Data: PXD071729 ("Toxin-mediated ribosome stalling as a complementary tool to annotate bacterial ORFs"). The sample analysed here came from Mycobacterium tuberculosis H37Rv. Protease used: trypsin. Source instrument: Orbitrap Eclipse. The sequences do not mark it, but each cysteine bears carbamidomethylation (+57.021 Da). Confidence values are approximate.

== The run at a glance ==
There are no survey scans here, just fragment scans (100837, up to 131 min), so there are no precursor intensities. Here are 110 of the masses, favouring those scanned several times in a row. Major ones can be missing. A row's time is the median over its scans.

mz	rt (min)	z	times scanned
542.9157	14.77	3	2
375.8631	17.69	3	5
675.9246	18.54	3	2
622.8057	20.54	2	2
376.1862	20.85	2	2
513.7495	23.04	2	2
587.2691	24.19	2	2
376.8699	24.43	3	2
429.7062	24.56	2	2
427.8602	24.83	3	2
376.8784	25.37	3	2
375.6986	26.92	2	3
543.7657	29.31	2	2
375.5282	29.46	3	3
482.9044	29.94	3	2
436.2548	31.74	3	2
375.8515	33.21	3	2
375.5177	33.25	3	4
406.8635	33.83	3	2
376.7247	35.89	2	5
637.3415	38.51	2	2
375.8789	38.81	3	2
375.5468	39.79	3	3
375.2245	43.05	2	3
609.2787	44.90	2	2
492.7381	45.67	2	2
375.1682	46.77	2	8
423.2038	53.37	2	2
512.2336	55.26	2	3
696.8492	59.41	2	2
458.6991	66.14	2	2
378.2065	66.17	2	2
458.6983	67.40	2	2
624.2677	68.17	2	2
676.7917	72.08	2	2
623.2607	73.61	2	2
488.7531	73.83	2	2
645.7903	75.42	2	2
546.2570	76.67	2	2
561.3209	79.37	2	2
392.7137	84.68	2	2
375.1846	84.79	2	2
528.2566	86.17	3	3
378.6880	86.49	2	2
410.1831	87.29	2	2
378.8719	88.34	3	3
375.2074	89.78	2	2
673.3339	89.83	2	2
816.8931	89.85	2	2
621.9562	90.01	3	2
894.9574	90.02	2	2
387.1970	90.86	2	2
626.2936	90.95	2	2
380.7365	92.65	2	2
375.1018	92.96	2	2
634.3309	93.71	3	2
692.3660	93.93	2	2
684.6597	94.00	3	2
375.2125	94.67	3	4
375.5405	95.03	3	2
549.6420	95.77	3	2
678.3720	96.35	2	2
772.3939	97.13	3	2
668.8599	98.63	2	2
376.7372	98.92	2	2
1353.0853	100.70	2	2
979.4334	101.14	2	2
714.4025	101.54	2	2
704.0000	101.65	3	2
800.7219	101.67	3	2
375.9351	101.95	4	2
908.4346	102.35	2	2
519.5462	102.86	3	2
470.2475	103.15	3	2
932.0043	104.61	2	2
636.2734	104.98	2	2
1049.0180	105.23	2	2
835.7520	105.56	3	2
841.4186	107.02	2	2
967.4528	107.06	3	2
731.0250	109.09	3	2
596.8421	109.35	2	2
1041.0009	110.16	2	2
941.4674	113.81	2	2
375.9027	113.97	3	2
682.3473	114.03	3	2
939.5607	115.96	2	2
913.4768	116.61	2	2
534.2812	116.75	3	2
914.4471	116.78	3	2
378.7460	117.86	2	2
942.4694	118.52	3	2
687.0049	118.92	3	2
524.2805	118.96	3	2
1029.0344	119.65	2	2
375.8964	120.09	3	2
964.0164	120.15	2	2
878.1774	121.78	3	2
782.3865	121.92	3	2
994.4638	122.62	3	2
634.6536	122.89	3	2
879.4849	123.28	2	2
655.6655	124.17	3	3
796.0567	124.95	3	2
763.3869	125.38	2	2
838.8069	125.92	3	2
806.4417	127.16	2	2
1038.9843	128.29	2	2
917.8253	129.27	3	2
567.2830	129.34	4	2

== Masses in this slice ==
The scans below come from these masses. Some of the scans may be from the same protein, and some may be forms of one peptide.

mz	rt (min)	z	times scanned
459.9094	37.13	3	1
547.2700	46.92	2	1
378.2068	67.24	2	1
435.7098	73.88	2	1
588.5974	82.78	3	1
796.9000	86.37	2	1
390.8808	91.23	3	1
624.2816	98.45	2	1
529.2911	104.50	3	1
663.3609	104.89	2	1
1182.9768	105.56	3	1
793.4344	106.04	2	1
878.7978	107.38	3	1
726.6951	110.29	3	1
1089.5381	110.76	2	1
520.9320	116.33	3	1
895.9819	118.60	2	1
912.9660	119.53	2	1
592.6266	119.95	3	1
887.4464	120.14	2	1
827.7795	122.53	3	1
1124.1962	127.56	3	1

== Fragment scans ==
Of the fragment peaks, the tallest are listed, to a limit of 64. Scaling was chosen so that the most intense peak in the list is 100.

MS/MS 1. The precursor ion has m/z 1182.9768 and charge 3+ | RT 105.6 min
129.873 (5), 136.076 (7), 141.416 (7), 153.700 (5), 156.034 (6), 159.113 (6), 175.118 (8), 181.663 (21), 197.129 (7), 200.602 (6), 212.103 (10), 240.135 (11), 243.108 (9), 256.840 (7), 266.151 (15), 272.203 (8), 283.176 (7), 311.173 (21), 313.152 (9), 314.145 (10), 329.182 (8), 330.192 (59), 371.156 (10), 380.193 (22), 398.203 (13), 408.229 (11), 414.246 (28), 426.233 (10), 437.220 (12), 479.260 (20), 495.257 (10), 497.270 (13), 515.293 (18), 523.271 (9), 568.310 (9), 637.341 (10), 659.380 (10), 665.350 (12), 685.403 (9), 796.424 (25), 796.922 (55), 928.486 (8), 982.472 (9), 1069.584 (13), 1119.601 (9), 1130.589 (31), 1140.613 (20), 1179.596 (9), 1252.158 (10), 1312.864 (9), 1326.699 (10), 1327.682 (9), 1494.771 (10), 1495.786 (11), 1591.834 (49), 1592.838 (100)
Peak identities: -
Putative peptide: not identified
Part of the spectrum fits: AASVGSLSVPPAWAAANQAVTPAAR (2+, m/z 1182.13): 175.118 (y1) | 329.182 (b4) | 414.246 (y4) | 515.293 (y5) | 685.403 (y7) | 1140.613 (y12) | 1326.699 (y13) | 1494.771 (y15) | 1591.834 (y16)

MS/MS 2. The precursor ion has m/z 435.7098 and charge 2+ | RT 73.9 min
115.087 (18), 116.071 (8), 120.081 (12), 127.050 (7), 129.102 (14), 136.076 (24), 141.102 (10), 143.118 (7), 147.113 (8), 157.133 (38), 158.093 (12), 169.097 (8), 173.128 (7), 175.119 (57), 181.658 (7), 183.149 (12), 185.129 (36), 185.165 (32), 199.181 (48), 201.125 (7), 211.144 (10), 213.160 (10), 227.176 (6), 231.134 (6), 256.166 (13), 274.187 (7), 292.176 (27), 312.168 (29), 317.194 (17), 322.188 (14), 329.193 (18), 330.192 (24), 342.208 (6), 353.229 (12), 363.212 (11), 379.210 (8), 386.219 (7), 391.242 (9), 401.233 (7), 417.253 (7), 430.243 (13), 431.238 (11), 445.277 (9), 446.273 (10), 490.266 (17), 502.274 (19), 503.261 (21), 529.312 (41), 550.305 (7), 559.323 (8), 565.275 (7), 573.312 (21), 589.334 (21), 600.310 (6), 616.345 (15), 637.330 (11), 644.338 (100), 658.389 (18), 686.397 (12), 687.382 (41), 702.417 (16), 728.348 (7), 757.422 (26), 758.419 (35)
Peak identities: 175.119 (y1) | 136.076 (Imm-Y) | 115.087 (a2) | 120.081 (Imm-F) | 158.093 (y1-NH3) | 379.210 (y3) | 565.275 (y5) | 728.348 (y6)
Putative peptide: AAYADFGR - very likely
Probably co-isolated: IIDVTPGR (2+, m/z 435.76): 227.176 (b2) | 329.193 (y3) | 430.243 (y4) | 529.312 (y5) | 644.338 (y6) | 757.422 (y7)

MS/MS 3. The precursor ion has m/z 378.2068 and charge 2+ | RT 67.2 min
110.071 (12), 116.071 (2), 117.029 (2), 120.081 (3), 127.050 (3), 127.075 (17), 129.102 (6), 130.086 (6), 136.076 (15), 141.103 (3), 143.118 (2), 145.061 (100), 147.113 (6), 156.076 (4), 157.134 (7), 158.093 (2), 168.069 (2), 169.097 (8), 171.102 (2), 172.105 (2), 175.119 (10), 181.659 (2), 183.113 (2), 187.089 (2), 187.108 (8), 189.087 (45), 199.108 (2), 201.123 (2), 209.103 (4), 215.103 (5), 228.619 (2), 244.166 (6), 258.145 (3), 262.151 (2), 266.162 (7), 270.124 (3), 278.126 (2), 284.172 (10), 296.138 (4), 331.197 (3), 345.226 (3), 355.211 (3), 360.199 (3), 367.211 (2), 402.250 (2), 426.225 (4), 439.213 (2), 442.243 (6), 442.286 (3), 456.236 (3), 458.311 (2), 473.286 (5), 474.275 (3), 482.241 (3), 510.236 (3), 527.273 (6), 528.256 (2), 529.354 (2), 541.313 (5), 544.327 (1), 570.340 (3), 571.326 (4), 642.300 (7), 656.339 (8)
Peak identities: 110.071 (Imm-H) | 284.172 (y2) | 187.108 (a2) | 656.339 (y6) | 266.162 (y2-H2O) | 129.102 (y1-H2O) | 442.243 (y4) | 130.086 (y1-NH3) | 147.113 (y1) | 541.313 (y5) | 215.103 (b2) | 355.211 (y3) | 262.151 (y5-H2O++)
Putative peptide: VDVSAHK - near certain

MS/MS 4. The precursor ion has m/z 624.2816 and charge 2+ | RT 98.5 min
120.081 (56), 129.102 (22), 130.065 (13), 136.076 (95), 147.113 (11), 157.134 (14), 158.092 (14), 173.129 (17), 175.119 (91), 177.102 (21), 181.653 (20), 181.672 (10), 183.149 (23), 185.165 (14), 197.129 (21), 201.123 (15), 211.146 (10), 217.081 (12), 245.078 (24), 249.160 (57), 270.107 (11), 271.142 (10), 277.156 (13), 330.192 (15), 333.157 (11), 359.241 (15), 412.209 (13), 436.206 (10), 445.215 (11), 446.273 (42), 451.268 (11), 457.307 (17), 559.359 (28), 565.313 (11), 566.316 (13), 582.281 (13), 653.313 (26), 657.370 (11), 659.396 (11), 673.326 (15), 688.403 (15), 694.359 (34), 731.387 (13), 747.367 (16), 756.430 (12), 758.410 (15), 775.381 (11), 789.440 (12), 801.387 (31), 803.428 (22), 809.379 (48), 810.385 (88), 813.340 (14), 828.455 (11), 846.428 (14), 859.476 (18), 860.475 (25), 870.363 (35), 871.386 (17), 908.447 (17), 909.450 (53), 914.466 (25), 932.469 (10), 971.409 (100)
Peak identities: 971.409 (y8) | 136.076 (Imm-Y) | 175.119 (y1) | 249.160 (a2) | 120.081 (Imm-F) | 870.363 (y7) | 653.313 (y5) | 158.092 (y1-NH3) | 813.340 (y6) | 277.156 (b2) | 436.206 (y3-NH3)
Putative peptide: YLTGCAEMFR - near certain

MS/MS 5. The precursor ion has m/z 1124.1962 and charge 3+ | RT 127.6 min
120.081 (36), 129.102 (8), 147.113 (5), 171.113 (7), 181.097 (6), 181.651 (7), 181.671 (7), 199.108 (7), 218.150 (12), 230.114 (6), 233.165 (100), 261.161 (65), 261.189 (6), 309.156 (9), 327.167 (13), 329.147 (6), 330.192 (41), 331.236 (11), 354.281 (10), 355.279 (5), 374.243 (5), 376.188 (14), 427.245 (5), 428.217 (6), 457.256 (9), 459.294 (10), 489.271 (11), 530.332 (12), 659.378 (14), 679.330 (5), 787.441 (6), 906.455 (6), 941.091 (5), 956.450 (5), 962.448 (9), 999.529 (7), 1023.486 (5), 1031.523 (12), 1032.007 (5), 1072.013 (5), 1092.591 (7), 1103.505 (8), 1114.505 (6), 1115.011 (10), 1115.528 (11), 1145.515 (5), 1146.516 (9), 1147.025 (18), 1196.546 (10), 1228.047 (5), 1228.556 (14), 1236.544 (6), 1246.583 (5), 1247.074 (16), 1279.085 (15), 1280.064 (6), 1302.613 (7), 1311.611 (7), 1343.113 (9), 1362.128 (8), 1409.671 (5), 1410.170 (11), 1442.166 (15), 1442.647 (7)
Peak identities: 233.165 (a2) | 261.161 (b2) | 330.192 (y6++) | 120.081 (Imm-F) | 1147.025 (y19++ isotope) | 376.188 (int. FLD) | 659.378 (y6) | 1228.556 (y20++ isotope) | 327.167 (int. PTQ) | 530.332 (y5) | 218.150 (y2) | 489.271 (b4) | 331.236 (y3) | 459.294 (y4) | 1146.516 (y19++) | 309.156 (int. PTQ-H2O) | 129.102 (y1-H2O) | 199.108 (int. PT) | 171.113 (int. PT-CO) | 181.097 (int. PT-H2O) | 329.147 (int. QEA) | 428.217 (int. PTQT) | 787.441 (y7) | 230.114 (int. TQ) | 1246.583 (y11-NH3) | 1228.047 (y20++) | 374.243 (b3) | 147.113 (y1)
Putative peptide: LFLDPTQTYSCAYFERDDM[+15.9949]TLQEAQIAK - very likely

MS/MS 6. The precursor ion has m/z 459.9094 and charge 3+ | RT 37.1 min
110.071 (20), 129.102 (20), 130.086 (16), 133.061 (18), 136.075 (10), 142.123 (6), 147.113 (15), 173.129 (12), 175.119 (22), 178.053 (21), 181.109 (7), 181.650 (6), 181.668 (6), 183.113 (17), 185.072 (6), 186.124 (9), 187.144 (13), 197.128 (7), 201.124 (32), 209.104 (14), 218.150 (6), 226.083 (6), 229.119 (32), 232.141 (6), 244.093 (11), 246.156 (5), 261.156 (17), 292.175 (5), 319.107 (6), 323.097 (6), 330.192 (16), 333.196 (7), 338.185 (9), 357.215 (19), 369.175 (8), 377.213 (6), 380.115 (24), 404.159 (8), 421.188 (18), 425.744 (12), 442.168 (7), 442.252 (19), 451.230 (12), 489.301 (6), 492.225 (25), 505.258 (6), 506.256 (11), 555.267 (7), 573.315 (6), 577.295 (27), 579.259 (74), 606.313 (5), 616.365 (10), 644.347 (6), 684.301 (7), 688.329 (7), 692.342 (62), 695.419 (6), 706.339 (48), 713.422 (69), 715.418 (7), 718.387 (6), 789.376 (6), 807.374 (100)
Peak identities: 713.422 (y7) | 110.071 (Imm-H) | 129.102 (y1-H2O) | 357.215 (y7++) | 130.086 (y1-NH3) | 147.113 (y1) | 425.744 (y8++) | 244.093 (b2) | 616.365 (y6) | 226.083 (b2-H2O)
Putative peptide: DQNVAHPPASTIK - very likely
Probably co-isolated: IDISACNK (2+, m/z 460.73): 229.119 (b2) | 261.156 (y2) | 421.188 (y3) | 492.225 (y4) | 579.259 (y5) | 692.342 (y6) | 807.374 (y7)

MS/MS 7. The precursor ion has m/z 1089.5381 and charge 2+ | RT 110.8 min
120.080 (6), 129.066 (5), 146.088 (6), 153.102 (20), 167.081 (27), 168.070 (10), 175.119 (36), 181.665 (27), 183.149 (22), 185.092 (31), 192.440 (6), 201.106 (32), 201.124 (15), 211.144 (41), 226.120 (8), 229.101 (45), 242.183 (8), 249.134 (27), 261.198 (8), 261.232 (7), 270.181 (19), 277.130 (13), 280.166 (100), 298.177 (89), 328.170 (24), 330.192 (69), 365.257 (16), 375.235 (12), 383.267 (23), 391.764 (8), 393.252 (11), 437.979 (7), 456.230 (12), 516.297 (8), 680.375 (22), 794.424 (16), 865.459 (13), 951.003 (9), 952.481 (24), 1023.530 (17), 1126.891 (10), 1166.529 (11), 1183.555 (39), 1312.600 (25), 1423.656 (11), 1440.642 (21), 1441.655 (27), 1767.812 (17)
Peak identities: 280.166 (b3-H2O) | 298.177 (b3) | 229.101 (int. PM) | 211.144 (b2) | 1183.555 (y11) | 175.119 (y1) | 201.106 (int. PM-CO) | 185.092 (int. PS) | 167.081 (int. PS-H2O) | 1441.655 (y13 isotope) | 1312.600 (y12) | 328.170 (int. PMV) | 952.481 (y9) | 680.375 (y6) | 183.149 (a2) | 1440.642 (y13) | 270.181 (a3) | 1767.812 (y16) | 1023.530 (y10) | 794.424 (y7) | 201.124 (int. SI) | 865.459 (y8) | 375.235 (y3) | 456.230 (int. PMVQ) | 1166.529 (y11-NH3) | 393.252 (b4-H2O) | 120.080 (Imm-F)
Putative peptide: LPSIPMVQECASANGFTVTR - near certain

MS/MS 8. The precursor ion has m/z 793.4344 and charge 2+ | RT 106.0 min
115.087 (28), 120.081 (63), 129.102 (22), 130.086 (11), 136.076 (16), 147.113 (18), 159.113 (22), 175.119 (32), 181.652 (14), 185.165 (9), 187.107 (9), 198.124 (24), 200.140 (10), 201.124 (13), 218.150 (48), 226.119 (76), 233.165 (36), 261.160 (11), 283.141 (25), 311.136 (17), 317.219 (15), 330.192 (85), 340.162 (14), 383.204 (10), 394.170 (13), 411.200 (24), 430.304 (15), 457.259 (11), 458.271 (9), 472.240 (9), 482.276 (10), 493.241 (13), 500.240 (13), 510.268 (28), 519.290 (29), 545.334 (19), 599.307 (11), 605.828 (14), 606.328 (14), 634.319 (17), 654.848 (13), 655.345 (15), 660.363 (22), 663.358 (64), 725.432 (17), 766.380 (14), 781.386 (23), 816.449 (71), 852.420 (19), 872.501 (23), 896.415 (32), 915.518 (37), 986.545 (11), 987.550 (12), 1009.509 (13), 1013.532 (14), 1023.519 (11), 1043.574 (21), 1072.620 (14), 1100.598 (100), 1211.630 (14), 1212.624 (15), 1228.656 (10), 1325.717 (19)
Peak identities: 1100.598 (y12) | 226.119 (int. PQ) | 816.449 (y8) | 663.358 (y14++) | 120.081 (Imm-F) | 218.150 (y2) | 915.518 (y9) | 233.165 (a2) | 510.268 (int. PQGGAV) | 283.141 (int. PQG) | 198.124 (int. PQ-CO) | 411.200 (int. PQGGA) | 129.102 (y1-H2O) | 660.363 (y6) | 1043.574 (y11) | 1325.717 (y14) | 545.334 (y5) | 147.113 (y1) | 430.304 (y4) | 655.345 (y14-NH3++ isotope) | 317.219 (y3) | 1212.624 (y13-NH3 isotope) | 1211.630 (y13-NH3) | 606.328 (y13-H2O++ isotope) | 340.162 (int. PQGG) | 605.828 (y13-H2O++) | 654.848 (y14-NH3++) | 201.124 (y2-NH3) | 987.550 (y10 isotope) | 1023.519 (b11-H2O) | 986.545 (y10) | 261.160 (b2) | 130.086 (y1-NH3) | 200.140 (y2-H2O) | 1228.656 (y13)
Putative peptide: LFPQGGAVGVDDLVAK - near certain

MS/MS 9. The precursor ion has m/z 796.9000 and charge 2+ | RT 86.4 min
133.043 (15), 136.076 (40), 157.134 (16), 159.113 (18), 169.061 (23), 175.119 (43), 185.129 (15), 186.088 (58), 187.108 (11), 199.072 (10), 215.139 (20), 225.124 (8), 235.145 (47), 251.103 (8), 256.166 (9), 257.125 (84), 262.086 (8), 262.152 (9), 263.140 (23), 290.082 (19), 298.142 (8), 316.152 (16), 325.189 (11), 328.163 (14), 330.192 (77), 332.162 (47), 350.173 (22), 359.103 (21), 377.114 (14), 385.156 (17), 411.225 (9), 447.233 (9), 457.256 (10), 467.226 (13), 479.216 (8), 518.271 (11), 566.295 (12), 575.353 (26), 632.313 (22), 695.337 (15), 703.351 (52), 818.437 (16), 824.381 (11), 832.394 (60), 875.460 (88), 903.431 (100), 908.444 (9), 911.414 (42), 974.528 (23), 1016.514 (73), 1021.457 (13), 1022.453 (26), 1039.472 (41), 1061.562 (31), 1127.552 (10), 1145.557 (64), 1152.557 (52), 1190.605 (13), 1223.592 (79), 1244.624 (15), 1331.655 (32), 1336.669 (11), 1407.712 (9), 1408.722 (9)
Peak identities: 257.125 (b3) | 1223.592 (y10) | 186.088 (b2) | 1152.557 (y9) | 175.119 (y1) | 911.414 (y7) | 1039.472 (y8) | 136.076 (Imm-Y) | 1022.453 (y8-NH3) | 169.061 (b2-NH3) | 695.337 (y5) | 1021.457 (y8-H2O) | 467.226 (y3) | 566.295 (y4) | 1336.669 (y11) | 824.381 (y6) | 1408.722 (y12 isotope) | 1407.712 (y12) | 256.166 (int. AIA)
Putative peptide: GQAIALQSEEVYER - near certain
Probably co-isolated: VYSVELAEANASNAR (2+, m/z 797.40): 263.140 (b2) | 350.173 (b3) | 447.233 (y4) | 518.271 (y5) | 632.313 (y6) | 703.351 (y7) | 832.394 (y8) | 903.431 (y9) | 1016.514 (y10) | 1145.557 (y11) | 1244.624 (y12) | 1331.655 (y13)

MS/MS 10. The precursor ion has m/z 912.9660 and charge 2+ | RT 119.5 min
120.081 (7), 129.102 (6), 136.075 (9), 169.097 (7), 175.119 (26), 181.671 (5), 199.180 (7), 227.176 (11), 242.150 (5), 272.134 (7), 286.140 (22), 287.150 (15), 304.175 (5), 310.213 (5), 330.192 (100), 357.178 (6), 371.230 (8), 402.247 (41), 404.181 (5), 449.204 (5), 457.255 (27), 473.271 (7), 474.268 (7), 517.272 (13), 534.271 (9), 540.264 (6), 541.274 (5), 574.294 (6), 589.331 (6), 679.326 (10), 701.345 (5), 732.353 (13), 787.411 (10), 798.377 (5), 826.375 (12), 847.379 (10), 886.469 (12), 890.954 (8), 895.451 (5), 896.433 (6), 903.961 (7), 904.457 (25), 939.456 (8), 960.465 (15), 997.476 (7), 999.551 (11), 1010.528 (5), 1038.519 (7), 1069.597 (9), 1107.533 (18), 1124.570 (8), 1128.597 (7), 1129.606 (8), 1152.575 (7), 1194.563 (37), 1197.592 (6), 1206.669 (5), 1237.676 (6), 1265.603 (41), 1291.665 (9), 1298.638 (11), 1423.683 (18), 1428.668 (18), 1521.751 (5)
Peak identities: 402.247 (y3) | 175.119 (y1) | 904.457 (parent-NH3++) | 1423.683 (b12) | 287.150 (b2-NH3) | 517.272 (y4) | 886.469 (y8) | 826.375 (b6) | 999.551 (y9) | 679.326 (b5-H2O) | 787.411 (y7) | 136.075 (Imm-Y) | 1291.665 (y11) | 534.271 (b4) | 1129.606 (y10 isotope) | 939.456 (b7) | 1124.570 (a9) | 903.961 (parent-H2O++) | 272.134 (y2-NH3) | 1038.519 (b8) | 1128.597 (y10) | 1152.575 (b9) | 120.081 (Imm-F) | 574.294 (y5) | 1010.528 (a8) | 304.175 (b2) | 1521.751 (y13) | 798.377 (a6)
Putative peptide: FRTEYEIVNVGDINR - near certain
Probably co-isolated: IGDLYASFLDEEAVER (2+, m/z 913.94): 286.140 (b3) | 474.268 (y4) | 732.353 (y6) | 847.379 (y7) | 960.465 (y8) | 1107.533 (y9) | 1194.563 (y10) | 1265.603 (y11) | 1428.668 (y12)

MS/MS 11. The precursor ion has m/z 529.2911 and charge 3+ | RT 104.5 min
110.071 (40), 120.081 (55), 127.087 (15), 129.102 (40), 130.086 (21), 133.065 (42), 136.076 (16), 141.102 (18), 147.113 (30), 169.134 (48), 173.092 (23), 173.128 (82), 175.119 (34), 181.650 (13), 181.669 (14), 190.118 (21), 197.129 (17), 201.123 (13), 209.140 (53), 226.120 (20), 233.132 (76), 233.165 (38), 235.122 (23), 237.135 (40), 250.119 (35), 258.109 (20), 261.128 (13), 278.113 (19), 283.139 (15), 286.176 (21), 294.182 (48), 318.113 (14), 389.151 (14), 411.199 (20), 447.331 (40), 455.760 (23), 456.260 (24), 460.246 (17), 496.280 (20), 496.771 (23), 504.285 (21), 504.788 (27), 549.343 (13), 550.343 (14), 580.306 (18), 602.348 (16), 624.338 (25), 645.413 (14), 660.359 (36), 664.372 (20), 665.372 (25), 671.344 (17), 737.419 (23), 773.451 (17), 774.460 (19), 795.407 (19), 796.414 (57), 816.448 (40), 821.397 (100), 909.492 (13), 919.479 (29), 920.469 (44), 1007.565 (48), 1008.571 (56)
The same neutral mass as scan 8, at another charge, but 2 min earlier. The peaks in common include scan 8's y1, y6 and y8.
Peak identities: 120.081 (Imm-F) | 816.448 (y8) | 129.102 (y1-H2O) | 233.165 (a2) | 660.359 (y6) | 147.113 (y1) | 130.086 (y1-NH3) | 671.344 (b7) | 909.492 (b10-NH3) | 201.123 (y2-NH3)
Putative peptide: LFPQGGAVGVDDLVAK - very likely

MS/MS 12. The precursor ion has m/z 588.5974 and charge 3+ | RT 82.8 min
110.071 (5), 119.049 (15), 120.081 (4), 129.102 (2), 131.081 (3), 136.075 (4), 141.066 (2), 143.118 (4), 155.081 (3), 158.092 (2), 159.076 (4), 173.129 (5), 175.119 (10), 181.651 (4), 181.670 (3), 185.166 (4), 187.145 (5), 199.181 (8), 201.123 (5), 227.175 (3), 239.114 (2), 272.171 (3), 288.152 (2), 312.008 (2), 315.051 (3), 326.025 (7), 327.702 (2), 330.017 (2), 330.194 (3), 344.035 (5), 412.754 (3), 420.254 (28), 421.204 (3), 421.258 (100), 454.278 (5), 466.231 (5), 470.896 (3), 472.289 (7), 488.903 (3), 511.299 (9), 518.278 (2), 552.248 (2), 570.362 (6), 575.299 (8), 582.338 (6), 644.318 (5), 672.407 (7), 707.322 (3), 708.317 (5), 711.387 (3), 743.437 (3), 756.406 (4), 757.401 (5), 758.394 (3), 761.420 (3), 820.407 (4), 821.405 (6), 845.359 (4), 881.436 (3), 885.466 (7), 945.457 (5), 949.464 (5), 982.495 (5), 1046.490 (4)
Peak identities: -
Putative peptide: unidentified

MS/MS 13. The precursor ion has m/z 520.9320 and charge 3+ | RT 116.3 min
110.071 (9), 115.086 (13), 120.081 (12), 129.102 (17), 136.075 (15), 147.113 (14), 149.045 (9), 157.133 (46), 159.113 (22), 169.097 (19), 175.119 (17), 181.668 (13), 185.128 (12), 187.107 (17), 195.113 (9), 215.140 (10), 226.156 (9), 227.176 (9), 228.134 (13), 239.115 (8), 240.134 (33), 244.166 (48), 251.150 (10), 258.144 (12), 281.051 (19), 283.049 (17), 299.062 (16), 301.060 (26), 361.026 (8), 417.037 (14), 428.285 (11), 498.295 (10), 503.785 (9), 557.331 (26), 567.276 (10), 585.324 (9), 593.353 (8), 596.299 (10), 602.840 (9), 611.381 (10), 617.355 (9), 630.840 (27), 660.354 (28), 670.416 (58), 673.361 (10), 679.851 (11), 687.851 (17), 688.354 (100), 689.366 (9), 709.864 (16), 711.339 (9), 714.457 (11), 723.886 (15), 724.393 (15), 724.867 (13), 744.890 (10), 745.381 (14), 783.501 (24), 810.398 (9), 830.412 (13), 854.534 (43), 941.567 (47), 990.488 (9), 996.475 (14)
Peak identities: 129.102 (y1-H2O) | 709.864 (y13++) | 136.075 (Imm-Y) | 996.475 (y9) | 147.113 (y1) | 745.381 (y14++) | 115.086 (a2) | 567.276 (y10++) | 596.299 (y6) | 711.339 (y7) | 810.398 (y8) | 110.071 (Imm-H)
Putative peptide: AAALTHWVDTGGYAK - very likely
Probably co-isolated: VSALLEALPK (2+, m/z 520.82): 187.107 (b2) | 244.166 (y2) | 258.144 (b3) | 557.331 (y5) | 670.416 (y6) | 783.501 (y7) | 854.534 (y8) | 941.567 (y9)

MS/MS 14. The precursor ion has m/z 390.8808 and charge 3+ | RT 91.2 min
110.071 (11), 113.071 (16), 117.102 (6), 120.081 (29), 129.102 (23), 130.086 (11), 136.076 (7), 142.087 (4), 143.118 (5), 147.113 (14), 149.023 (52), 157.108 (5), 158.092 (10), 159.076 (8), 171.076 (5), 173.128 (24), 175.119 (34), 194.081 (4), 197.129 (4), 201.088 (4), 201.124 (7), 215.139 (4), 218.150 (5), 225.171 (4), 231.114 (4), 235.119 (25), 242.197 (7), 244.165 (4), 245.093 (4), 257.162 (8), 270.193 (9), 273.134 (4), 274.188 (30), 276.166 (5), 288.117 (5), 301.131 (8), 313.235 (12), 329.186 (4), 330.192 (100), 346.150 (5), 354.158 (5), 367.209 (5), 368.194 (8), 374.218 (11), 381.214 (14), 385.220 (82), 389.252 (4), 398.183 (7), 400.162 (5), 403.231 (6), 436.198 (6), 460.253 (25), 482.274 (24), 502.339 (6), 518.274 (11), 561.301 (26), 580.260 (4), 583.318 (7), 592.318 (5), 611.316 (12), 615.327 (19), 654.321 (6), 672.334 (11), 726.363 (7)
Peak identities: 129.102 (y1-H2O) | 615.327 (y5) | 381.214 (y3) | 147.113 (y1) | 110.071 (Imm-H) | 130.086 (y1-NH3) | 518.274 (y4) | 136.076 (Imm-Y) | 726.363 (y6-NH3) | 201.124 (y2-NH3) | 218.150 (y2)
Putative peptide: VQSLQPHYAK - very likely

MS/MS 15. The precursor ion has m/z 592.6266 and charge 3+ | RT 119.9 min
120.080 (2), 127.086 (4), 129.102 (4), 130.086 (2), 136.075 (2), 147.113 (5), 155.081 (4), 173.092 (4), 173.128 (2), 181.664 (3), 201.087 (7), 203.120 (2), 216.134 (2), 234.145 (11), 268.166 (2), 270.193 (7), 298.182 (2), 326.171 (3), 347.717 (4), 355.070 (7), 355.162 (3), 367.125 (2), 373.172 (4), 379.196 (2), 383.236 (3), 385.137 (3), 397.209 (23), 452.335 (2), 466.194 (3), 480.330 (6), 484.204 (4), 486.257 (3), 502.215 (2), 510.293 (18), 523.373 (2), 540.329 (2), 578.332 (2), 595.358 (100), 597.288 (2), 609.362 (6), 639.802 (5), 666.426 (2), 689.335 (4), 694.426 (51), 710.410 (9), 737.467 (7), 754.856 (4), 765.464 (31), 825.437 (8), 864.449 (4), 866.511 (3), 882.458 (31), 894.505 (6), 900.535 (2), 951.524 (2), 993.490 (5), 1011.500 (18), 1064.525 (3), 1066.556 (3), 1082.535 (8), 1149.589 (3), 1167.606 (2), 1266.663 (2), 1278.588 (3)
Peak identities: 147.113 (y1) | 639.802 (y11++) | 155.081 (b2) | 129.102 (y1-H2O) | 754.856 (y13++) | 127.086 (a2) | 689.335 (y12++) | 1278.588 (y11) | 130.086 (y1-NH3) | 268.166 (b3) | 120.080 (Imm-F)
Putative peptide: GPLMVSDTFDHTSQLK - very likely
Probably co-isolated: RIPLDVAEGDTVIYSK (3+, m/z 592.66): 234.145 (y2) | 270.193 (b2) | 397.209 (y3) | 480.330 (b4) | 510.293 (y4) | 595.358 (b5) | 609.362 (y5) | 694.426 (b6) | 710.410 (y6) | 765.464 (b7) | 825.437 (y7) | 882.458 (y8) | 894.505 (b8) | 951.524 (b9) | 1011.500 (y9) | 1066.556 (b10) | 1082.535 (y10) | 1167.606 (b11) | 1266.663 (b12)

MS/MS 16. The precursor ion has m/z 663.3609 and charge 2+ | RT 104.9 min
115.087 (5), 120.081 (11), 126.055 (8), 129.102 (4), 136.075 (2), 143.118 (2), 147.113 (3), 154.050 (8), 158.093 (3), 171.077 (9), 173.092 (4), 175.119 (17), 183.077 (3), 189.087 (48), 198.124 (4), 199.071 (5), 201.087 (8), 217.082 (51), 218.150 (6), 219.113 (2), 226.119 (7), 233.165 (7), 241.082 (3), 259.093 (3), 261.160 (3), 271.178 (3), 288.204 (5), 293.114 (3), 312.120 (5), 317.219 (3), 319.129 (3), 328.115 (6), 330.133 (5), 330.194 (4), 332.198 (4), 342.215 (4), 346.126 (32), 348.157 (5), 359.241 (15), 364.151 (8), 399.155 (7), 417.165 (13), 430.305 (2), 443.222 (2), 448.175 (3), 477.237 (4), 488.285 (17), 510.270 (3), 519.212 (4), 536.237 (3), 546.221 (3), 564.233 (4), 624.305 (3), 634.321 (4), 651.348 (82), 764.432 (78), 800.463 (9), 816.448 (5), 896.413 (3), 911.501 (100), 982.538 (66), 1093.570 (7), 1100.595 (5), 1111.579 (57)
Peak identities: 226.119 (b2) | 218.150 (y2) | 816.448 (y8) | 1100.595 (y12) | 129.102 (y1-H2O) | 198.124 (a2) | 317.219 (y3) | 147.113 (y1) | 896.413 (b10) | 510.270 (b6) | 430.305 (y4)
Putative peptide: PQGGAVGVDDLVAK - long shot

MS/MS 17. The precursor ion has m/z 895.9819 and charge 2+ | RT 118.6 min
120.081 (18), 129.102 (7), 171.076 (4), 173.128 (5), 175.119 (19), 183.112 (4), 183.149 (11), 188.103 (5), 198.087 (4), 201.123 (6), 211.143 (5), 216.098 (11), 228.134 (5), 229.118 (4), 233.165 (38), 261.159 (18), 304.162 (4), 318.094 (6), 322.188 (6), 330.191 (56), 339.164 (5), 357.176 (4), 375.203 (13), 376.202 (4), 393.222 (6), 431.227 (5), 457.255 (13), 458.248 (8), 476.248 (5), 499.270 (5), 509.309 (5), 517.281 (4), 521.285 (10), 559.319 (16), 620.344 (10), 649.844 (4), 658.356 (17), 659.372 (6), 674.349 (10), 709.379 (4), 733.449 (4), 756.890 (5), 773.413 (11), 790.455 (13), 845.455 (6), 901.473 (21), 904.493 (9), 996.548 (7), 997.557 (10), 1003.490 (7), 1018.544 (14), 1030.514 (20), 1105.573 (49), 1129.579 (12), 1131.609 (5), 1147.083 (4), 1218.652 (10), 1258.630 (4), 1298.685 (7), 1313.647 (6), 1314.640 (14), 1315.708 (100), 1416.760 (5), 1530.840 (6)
Peak identities: 1315.708 (y12) | 1105.573 (y10) | 233.165 (a2) | 175.119 (y1) | 261.159 (b2) | 120.081 (Imm-F) | 658.356 (y12++) | 1018.544 (y9) | 790.455 (y7) | 375.203 (b3) | 216.098 (int. NT) | 773.413 (b7) | 183.149 (int. PI-CO) | 620.344 (y5) | 521.285 (y4) | 1218.652 (y11) | 904.493 (y8) | 458.248 (b4-H2O) | 1298.685 (y12-NH3) | 201.123 (int. IS) | 393.222 (y3) | 322.188 (y2) | 228.134 (int. IN) | 188.103 (int. NT-CO) | 1416.760 (y13) | 211.143 (int. PI) | 476.248 (b4) | 756.890 (y14-H2O++) | 173.128 (int. IS-CO) | 649.844 (y12-NH3++) | 183.112 (int. IS-H2O) | 198.087 (int. NT-H2O) | 376.202 (y3-NH3)
Putative peptide: FINTPISNNGLVQAFR - near certain

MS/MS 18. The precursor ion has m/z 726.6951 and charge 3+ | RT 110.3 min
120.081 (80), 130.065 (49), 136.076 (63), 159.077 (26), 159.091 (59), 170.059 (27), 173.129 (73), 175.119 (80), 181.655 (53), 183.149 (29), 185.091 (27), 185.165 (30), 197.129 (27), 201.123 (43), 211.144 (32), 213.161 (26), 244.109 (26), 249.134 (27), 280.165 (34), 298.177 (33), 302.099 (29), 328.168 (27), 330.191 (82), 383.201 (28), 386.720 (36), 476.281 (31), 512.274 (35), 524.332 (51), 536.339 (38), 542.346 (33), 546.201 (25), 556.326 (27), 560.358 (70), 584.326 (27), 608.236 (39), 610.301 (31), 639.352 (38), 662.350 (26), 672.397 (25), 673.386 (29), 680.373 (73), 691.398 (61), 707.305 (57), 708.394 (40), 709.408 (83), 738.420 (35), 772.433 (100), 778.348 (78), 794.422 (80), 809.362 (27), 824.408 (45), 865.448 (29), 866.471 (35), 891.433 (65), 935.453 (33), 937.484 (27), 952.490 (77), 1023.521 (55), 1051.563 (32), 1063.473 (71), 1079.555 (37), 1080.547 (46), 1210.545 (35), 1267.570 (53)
Same neutral mass as scan 7, in a different charge state and at about the same time. The peaks in common include scan 7's b2, b3, y1, y6, y7, y8, y9 and y10.
Peak identities: 120.081 (Imm-F) | 794.422 (y7) | 175.119 (y1) | 952.490 (y9) | 680.373 (y6) | 1023.521 (y10) | 639.352 (b6) | 866.471 (b8) | 512.274 (y10++) | 738.420 (b7) | 280.165 (b3-H2O) | 298.177 (b3) | 935.453 (y9-NH3) | 211.144 (b2) | 476.281 (y4) | 865.448 (y8) | 183.149 (a2) | 328.168 (int. PMV) | 662.350 (y6-H2O)
Putative peptide: LPSIPMVQECASANGFTVTR - near certain
Probably co-isolated: WGFGDLAVCDGEK (2+, m/z 727.33): 244.109 (b2) | 608.236 (y5) | 707.305 (y6) | 1063.473 (y10) | 1210.545 (y11) | 1267.570 (y12)

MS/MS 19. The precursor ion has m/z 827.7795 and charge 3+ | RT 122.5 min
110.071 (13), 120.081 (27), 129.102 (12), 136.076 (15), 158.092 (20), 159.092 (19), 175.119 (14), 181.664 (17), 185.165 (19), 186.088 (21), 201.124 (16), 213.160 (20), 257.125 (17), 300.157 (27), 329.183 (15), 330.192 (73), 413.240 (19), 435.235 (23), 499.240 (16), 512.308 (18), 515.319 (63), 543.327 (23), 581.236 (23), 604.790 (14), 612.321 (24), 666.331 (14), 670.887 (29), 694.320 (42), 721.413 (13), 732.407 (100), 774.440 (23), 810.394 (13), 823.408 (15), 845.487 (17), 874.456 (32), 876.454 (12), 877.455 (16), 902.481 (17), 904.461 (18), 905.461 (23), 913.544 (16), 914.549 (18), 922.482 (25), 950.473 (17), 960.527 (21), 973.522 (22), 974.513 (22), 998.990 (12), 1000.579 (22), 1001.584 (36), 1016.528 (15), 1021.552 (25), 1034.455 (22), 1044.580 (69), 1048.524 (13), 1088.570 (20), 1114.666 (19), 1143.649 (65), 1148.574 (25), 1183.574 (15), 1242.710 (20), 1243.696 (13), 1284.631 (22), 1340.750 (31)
Peak identities: 732.407 (y6) | 1021.552 (b9) | 922.482 (b8) | 612.321 (b5) | 435.235 (y3) | 905.461 (b8-NH3) | 1088.570 (y10) | 158.092 (y1-NH3) | 904.461 (b8-H2O) | 845.487 (y7) | 499.240 (b4) | 823.408 (b7) | 136.076 (Imm-Y) | 175.119 (y1)
Putative peptide: LPQCIPNVVLGTTDGALPSIPYR - very likely
Probably co-isolated: LVTPELSGSLLPGITR (2+, m/z 826.98): 213.160 (b2) | 543.327 (y5) | 913.544 (y9) | 1000.579 (y10) | 1242.710 (y12)

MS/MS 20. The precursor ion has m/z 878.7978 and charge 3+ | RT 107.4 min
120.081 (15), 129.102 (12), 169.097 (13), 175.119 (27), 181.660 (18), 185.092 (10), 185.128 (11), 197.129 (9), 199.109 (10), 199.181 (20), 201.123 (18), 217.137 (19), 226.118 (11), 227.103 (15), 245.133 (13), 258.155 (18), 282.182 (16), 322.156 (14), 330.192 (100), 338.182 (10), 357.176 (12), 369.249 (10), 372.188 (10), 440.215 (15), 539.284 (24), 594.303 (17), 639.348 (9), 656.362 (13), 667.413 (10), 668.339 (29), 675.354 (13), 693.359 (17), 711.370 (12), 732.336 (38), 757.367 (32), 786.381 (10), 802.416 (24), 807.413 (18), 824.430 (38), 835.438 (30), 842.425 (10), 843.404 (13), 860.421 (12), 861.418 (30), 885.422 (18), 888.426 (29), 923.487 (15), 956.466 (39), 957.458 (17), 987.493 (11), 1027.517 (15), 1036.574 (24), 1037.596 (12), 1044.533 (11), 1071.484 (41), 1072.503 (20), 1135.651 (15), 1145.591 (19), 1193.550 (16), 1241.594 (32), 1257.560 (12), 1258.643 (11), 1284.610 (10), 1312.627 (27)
Peak identities: 1071.484 (y8) | 956.466 (y7) | 1241.594 (y10) | 757.367 (y5) | 175.119 (y1) | 1312.627 (y11) | 199.181 (a2) | 885.422 (y6) | 594.303 (y4) | 282.182 (int. PAI) | 357.176 (int. AGLD) | 372.188 (int. ASNV) | 338.182 (y2)
Putative peptide: LIASNVAGVNTPAIAGLDAQYQQYR picked at isotope +1 - very likely

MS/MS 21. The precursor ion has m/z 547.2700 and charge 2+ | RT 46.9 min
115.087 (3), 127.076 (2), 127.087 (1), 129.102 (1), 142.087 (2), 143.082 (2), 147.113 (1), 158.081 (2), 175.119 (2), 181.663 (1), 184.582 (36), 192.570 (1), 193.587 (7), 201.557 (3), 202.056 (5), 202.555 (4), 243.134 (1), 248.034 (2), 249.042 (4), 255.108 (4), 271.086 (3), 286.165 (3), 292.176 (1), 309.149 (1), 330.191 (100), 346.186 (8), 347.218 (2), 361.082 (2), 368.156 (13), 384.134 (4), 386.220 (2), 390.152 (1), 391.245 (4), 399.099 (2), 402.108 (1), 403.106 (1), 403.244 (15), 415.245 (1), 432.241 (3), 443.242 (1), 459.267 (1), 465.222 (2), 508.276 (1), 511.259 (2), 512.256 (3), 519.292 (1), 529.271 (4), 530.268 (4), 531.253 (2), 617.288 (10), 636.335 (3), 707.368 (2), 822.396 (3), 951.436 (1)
Peak identities: -
Putative peptide: unknown
Part of the spectrum fits: AAEDAGADFVK (2+, m/z 547.26): 143.082 (b2) | 147.113 (y1) | 508.276 (y4) | 636.335 (y6) | 707.368 (y7) | 822.396 (y8) | 951.436 (y9)

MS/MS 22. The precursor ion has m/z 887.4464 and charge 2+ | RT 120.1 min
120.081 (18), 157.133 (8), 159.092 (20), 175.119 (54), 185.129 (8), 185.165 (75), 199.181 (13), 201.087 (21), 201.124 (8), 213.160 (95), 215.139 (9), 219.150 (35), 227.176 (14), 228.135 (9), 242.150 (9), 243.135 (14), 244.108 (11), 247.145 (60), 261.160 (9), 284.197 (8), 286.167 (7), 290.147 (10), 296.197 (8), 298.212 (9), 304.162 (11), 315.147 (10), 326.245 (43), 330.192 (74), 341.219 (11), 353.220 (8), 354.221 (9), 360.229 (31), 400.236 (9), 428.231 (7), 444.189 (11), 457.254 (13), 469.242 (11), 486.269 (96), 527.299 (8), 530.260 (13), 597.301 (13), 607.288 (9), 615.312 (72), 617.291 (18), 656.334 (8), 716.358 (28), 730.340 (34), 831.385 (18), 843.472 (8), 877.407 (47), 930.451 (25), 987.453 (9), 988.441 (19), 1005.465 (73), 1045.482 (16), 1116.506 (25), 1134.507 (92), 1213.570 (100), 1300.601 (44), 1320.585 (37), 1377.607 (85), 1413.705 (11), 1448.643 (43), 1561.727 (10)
Peak identities: 486.269 (y4) | 213.160 (b2) | 1134.507 (y9) | 1377.607 (y11) | 185.165 (a2) | 1005.465 (y8) | 615.312 (y5) | 175.119 (y1) | 877.407 (y7) | 326.245 (b3) | 1448.643 (y12) | 1320.585 (y10) | 730.340 (y6) | 1116.506 (y9-H2O) | 159.092 (Imm-W) | 988.441 (y8-NH3) | 120.081 (Imm-F) | 227.176 (int. LL) | 199.181 (int. LL-CO) | 597.301 (y5-H2O) | 444.189 (int. WEQ) | 244.108 (int. GW) | 469.242 (y4-NH3) | 1561.727 (y13) | 315.147 (int. AGW) | 290.147 (y2) | 298.212 (int. LLA) | 987.453 (y8-H2O) | 242.150 (int. LAG) | 185.129 (int. LA) | 157.133 (int. LA-CO) | 428.231 (int. LAGW)
Putative peptide: VLLAGWEQFDEPVDR - near certain

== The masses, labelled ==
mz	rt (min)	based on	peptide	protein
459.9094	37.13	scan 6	DQNVAHPPASTIK	dacB2
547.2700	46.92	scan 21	unknown	-
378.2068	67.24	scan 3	VDVSAHK	rplO
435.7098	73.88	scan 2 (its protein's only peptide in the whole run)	AAYADFGR	vapC28 (rests on one peptide)
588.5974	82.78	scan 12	unknown	-
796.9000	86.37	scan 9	GQAIALQSEEVYER	cmaA1
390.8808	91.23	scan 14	VQSLQPHYAK	cmaA1
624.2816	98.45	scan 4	YLTGCAEMFR	cmaA1
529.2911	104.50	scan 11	LFPQGGAVGVDDLVAK	rplO
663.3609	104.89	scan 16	PQGGAVGVDDLVAK (only a guess)	rplO, if the peptide is right
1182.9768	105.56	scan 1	unknown	-
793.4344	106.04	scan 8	LFPQGGAVGVDDLVAK	rplO
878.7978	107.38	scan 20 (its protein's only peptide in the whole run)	LIASNVAGVNTPAIAGLDAQYQQYR picked at isotope +1	PPE59 (rests on one peptide)
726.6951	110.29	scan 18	LPSIPMVQECASANGFTVTR	cmaA1
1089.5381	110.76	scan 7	LPSIPMVQECASANGFTVTR	cmaA1
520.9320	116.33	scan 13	AAALTHWVDTGGYAK	Conserved protein (O53978)
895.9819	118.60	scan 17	FINTPISNNGLVQAFR	plcA
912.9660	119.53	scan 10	FRTEYEIVNVGDINR	rplO
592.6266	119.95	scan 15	GPLMVSDTFDHTSQLK	plcA
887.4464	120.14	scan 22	VLLAGWEQFDEPVDR	cmaA1
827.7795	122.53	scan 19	LPQCIPNVVLGTTDGALPSIPYR	plcA
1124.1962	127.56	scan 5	LFLDPTQTYSCAYFERDDM[+15.9949]TLQEAQIAK	cmaA1 (or a close relative)

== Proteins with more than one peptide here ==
- Scans 3, 8, 10 and 11: 3 peptides of Large ribosomal subunit protein uL15 (rplO, P9WHD7). These scans cover residues 70-100 and 121-127 of its 146 residues. Scan 16 may belong here too.
- Scans 4, 5, 7, 9, 14, 18 and 22: 6 peptides of Cyclopropane mycolic acid synthase 1 (cmaA1, P9WPB7). These scans cover residues 25-52, 118-132, 205-234, 248-261 and 265-274 of its 287 residues. 1 of the peptides could also come from a close relative.
- Scans 15, 17 and 19: 3 peptides of Phospholipase C A (plcA, P9WIB5). These scans cover residues 252-267, 407-422 and 474-496 of its 520 residues.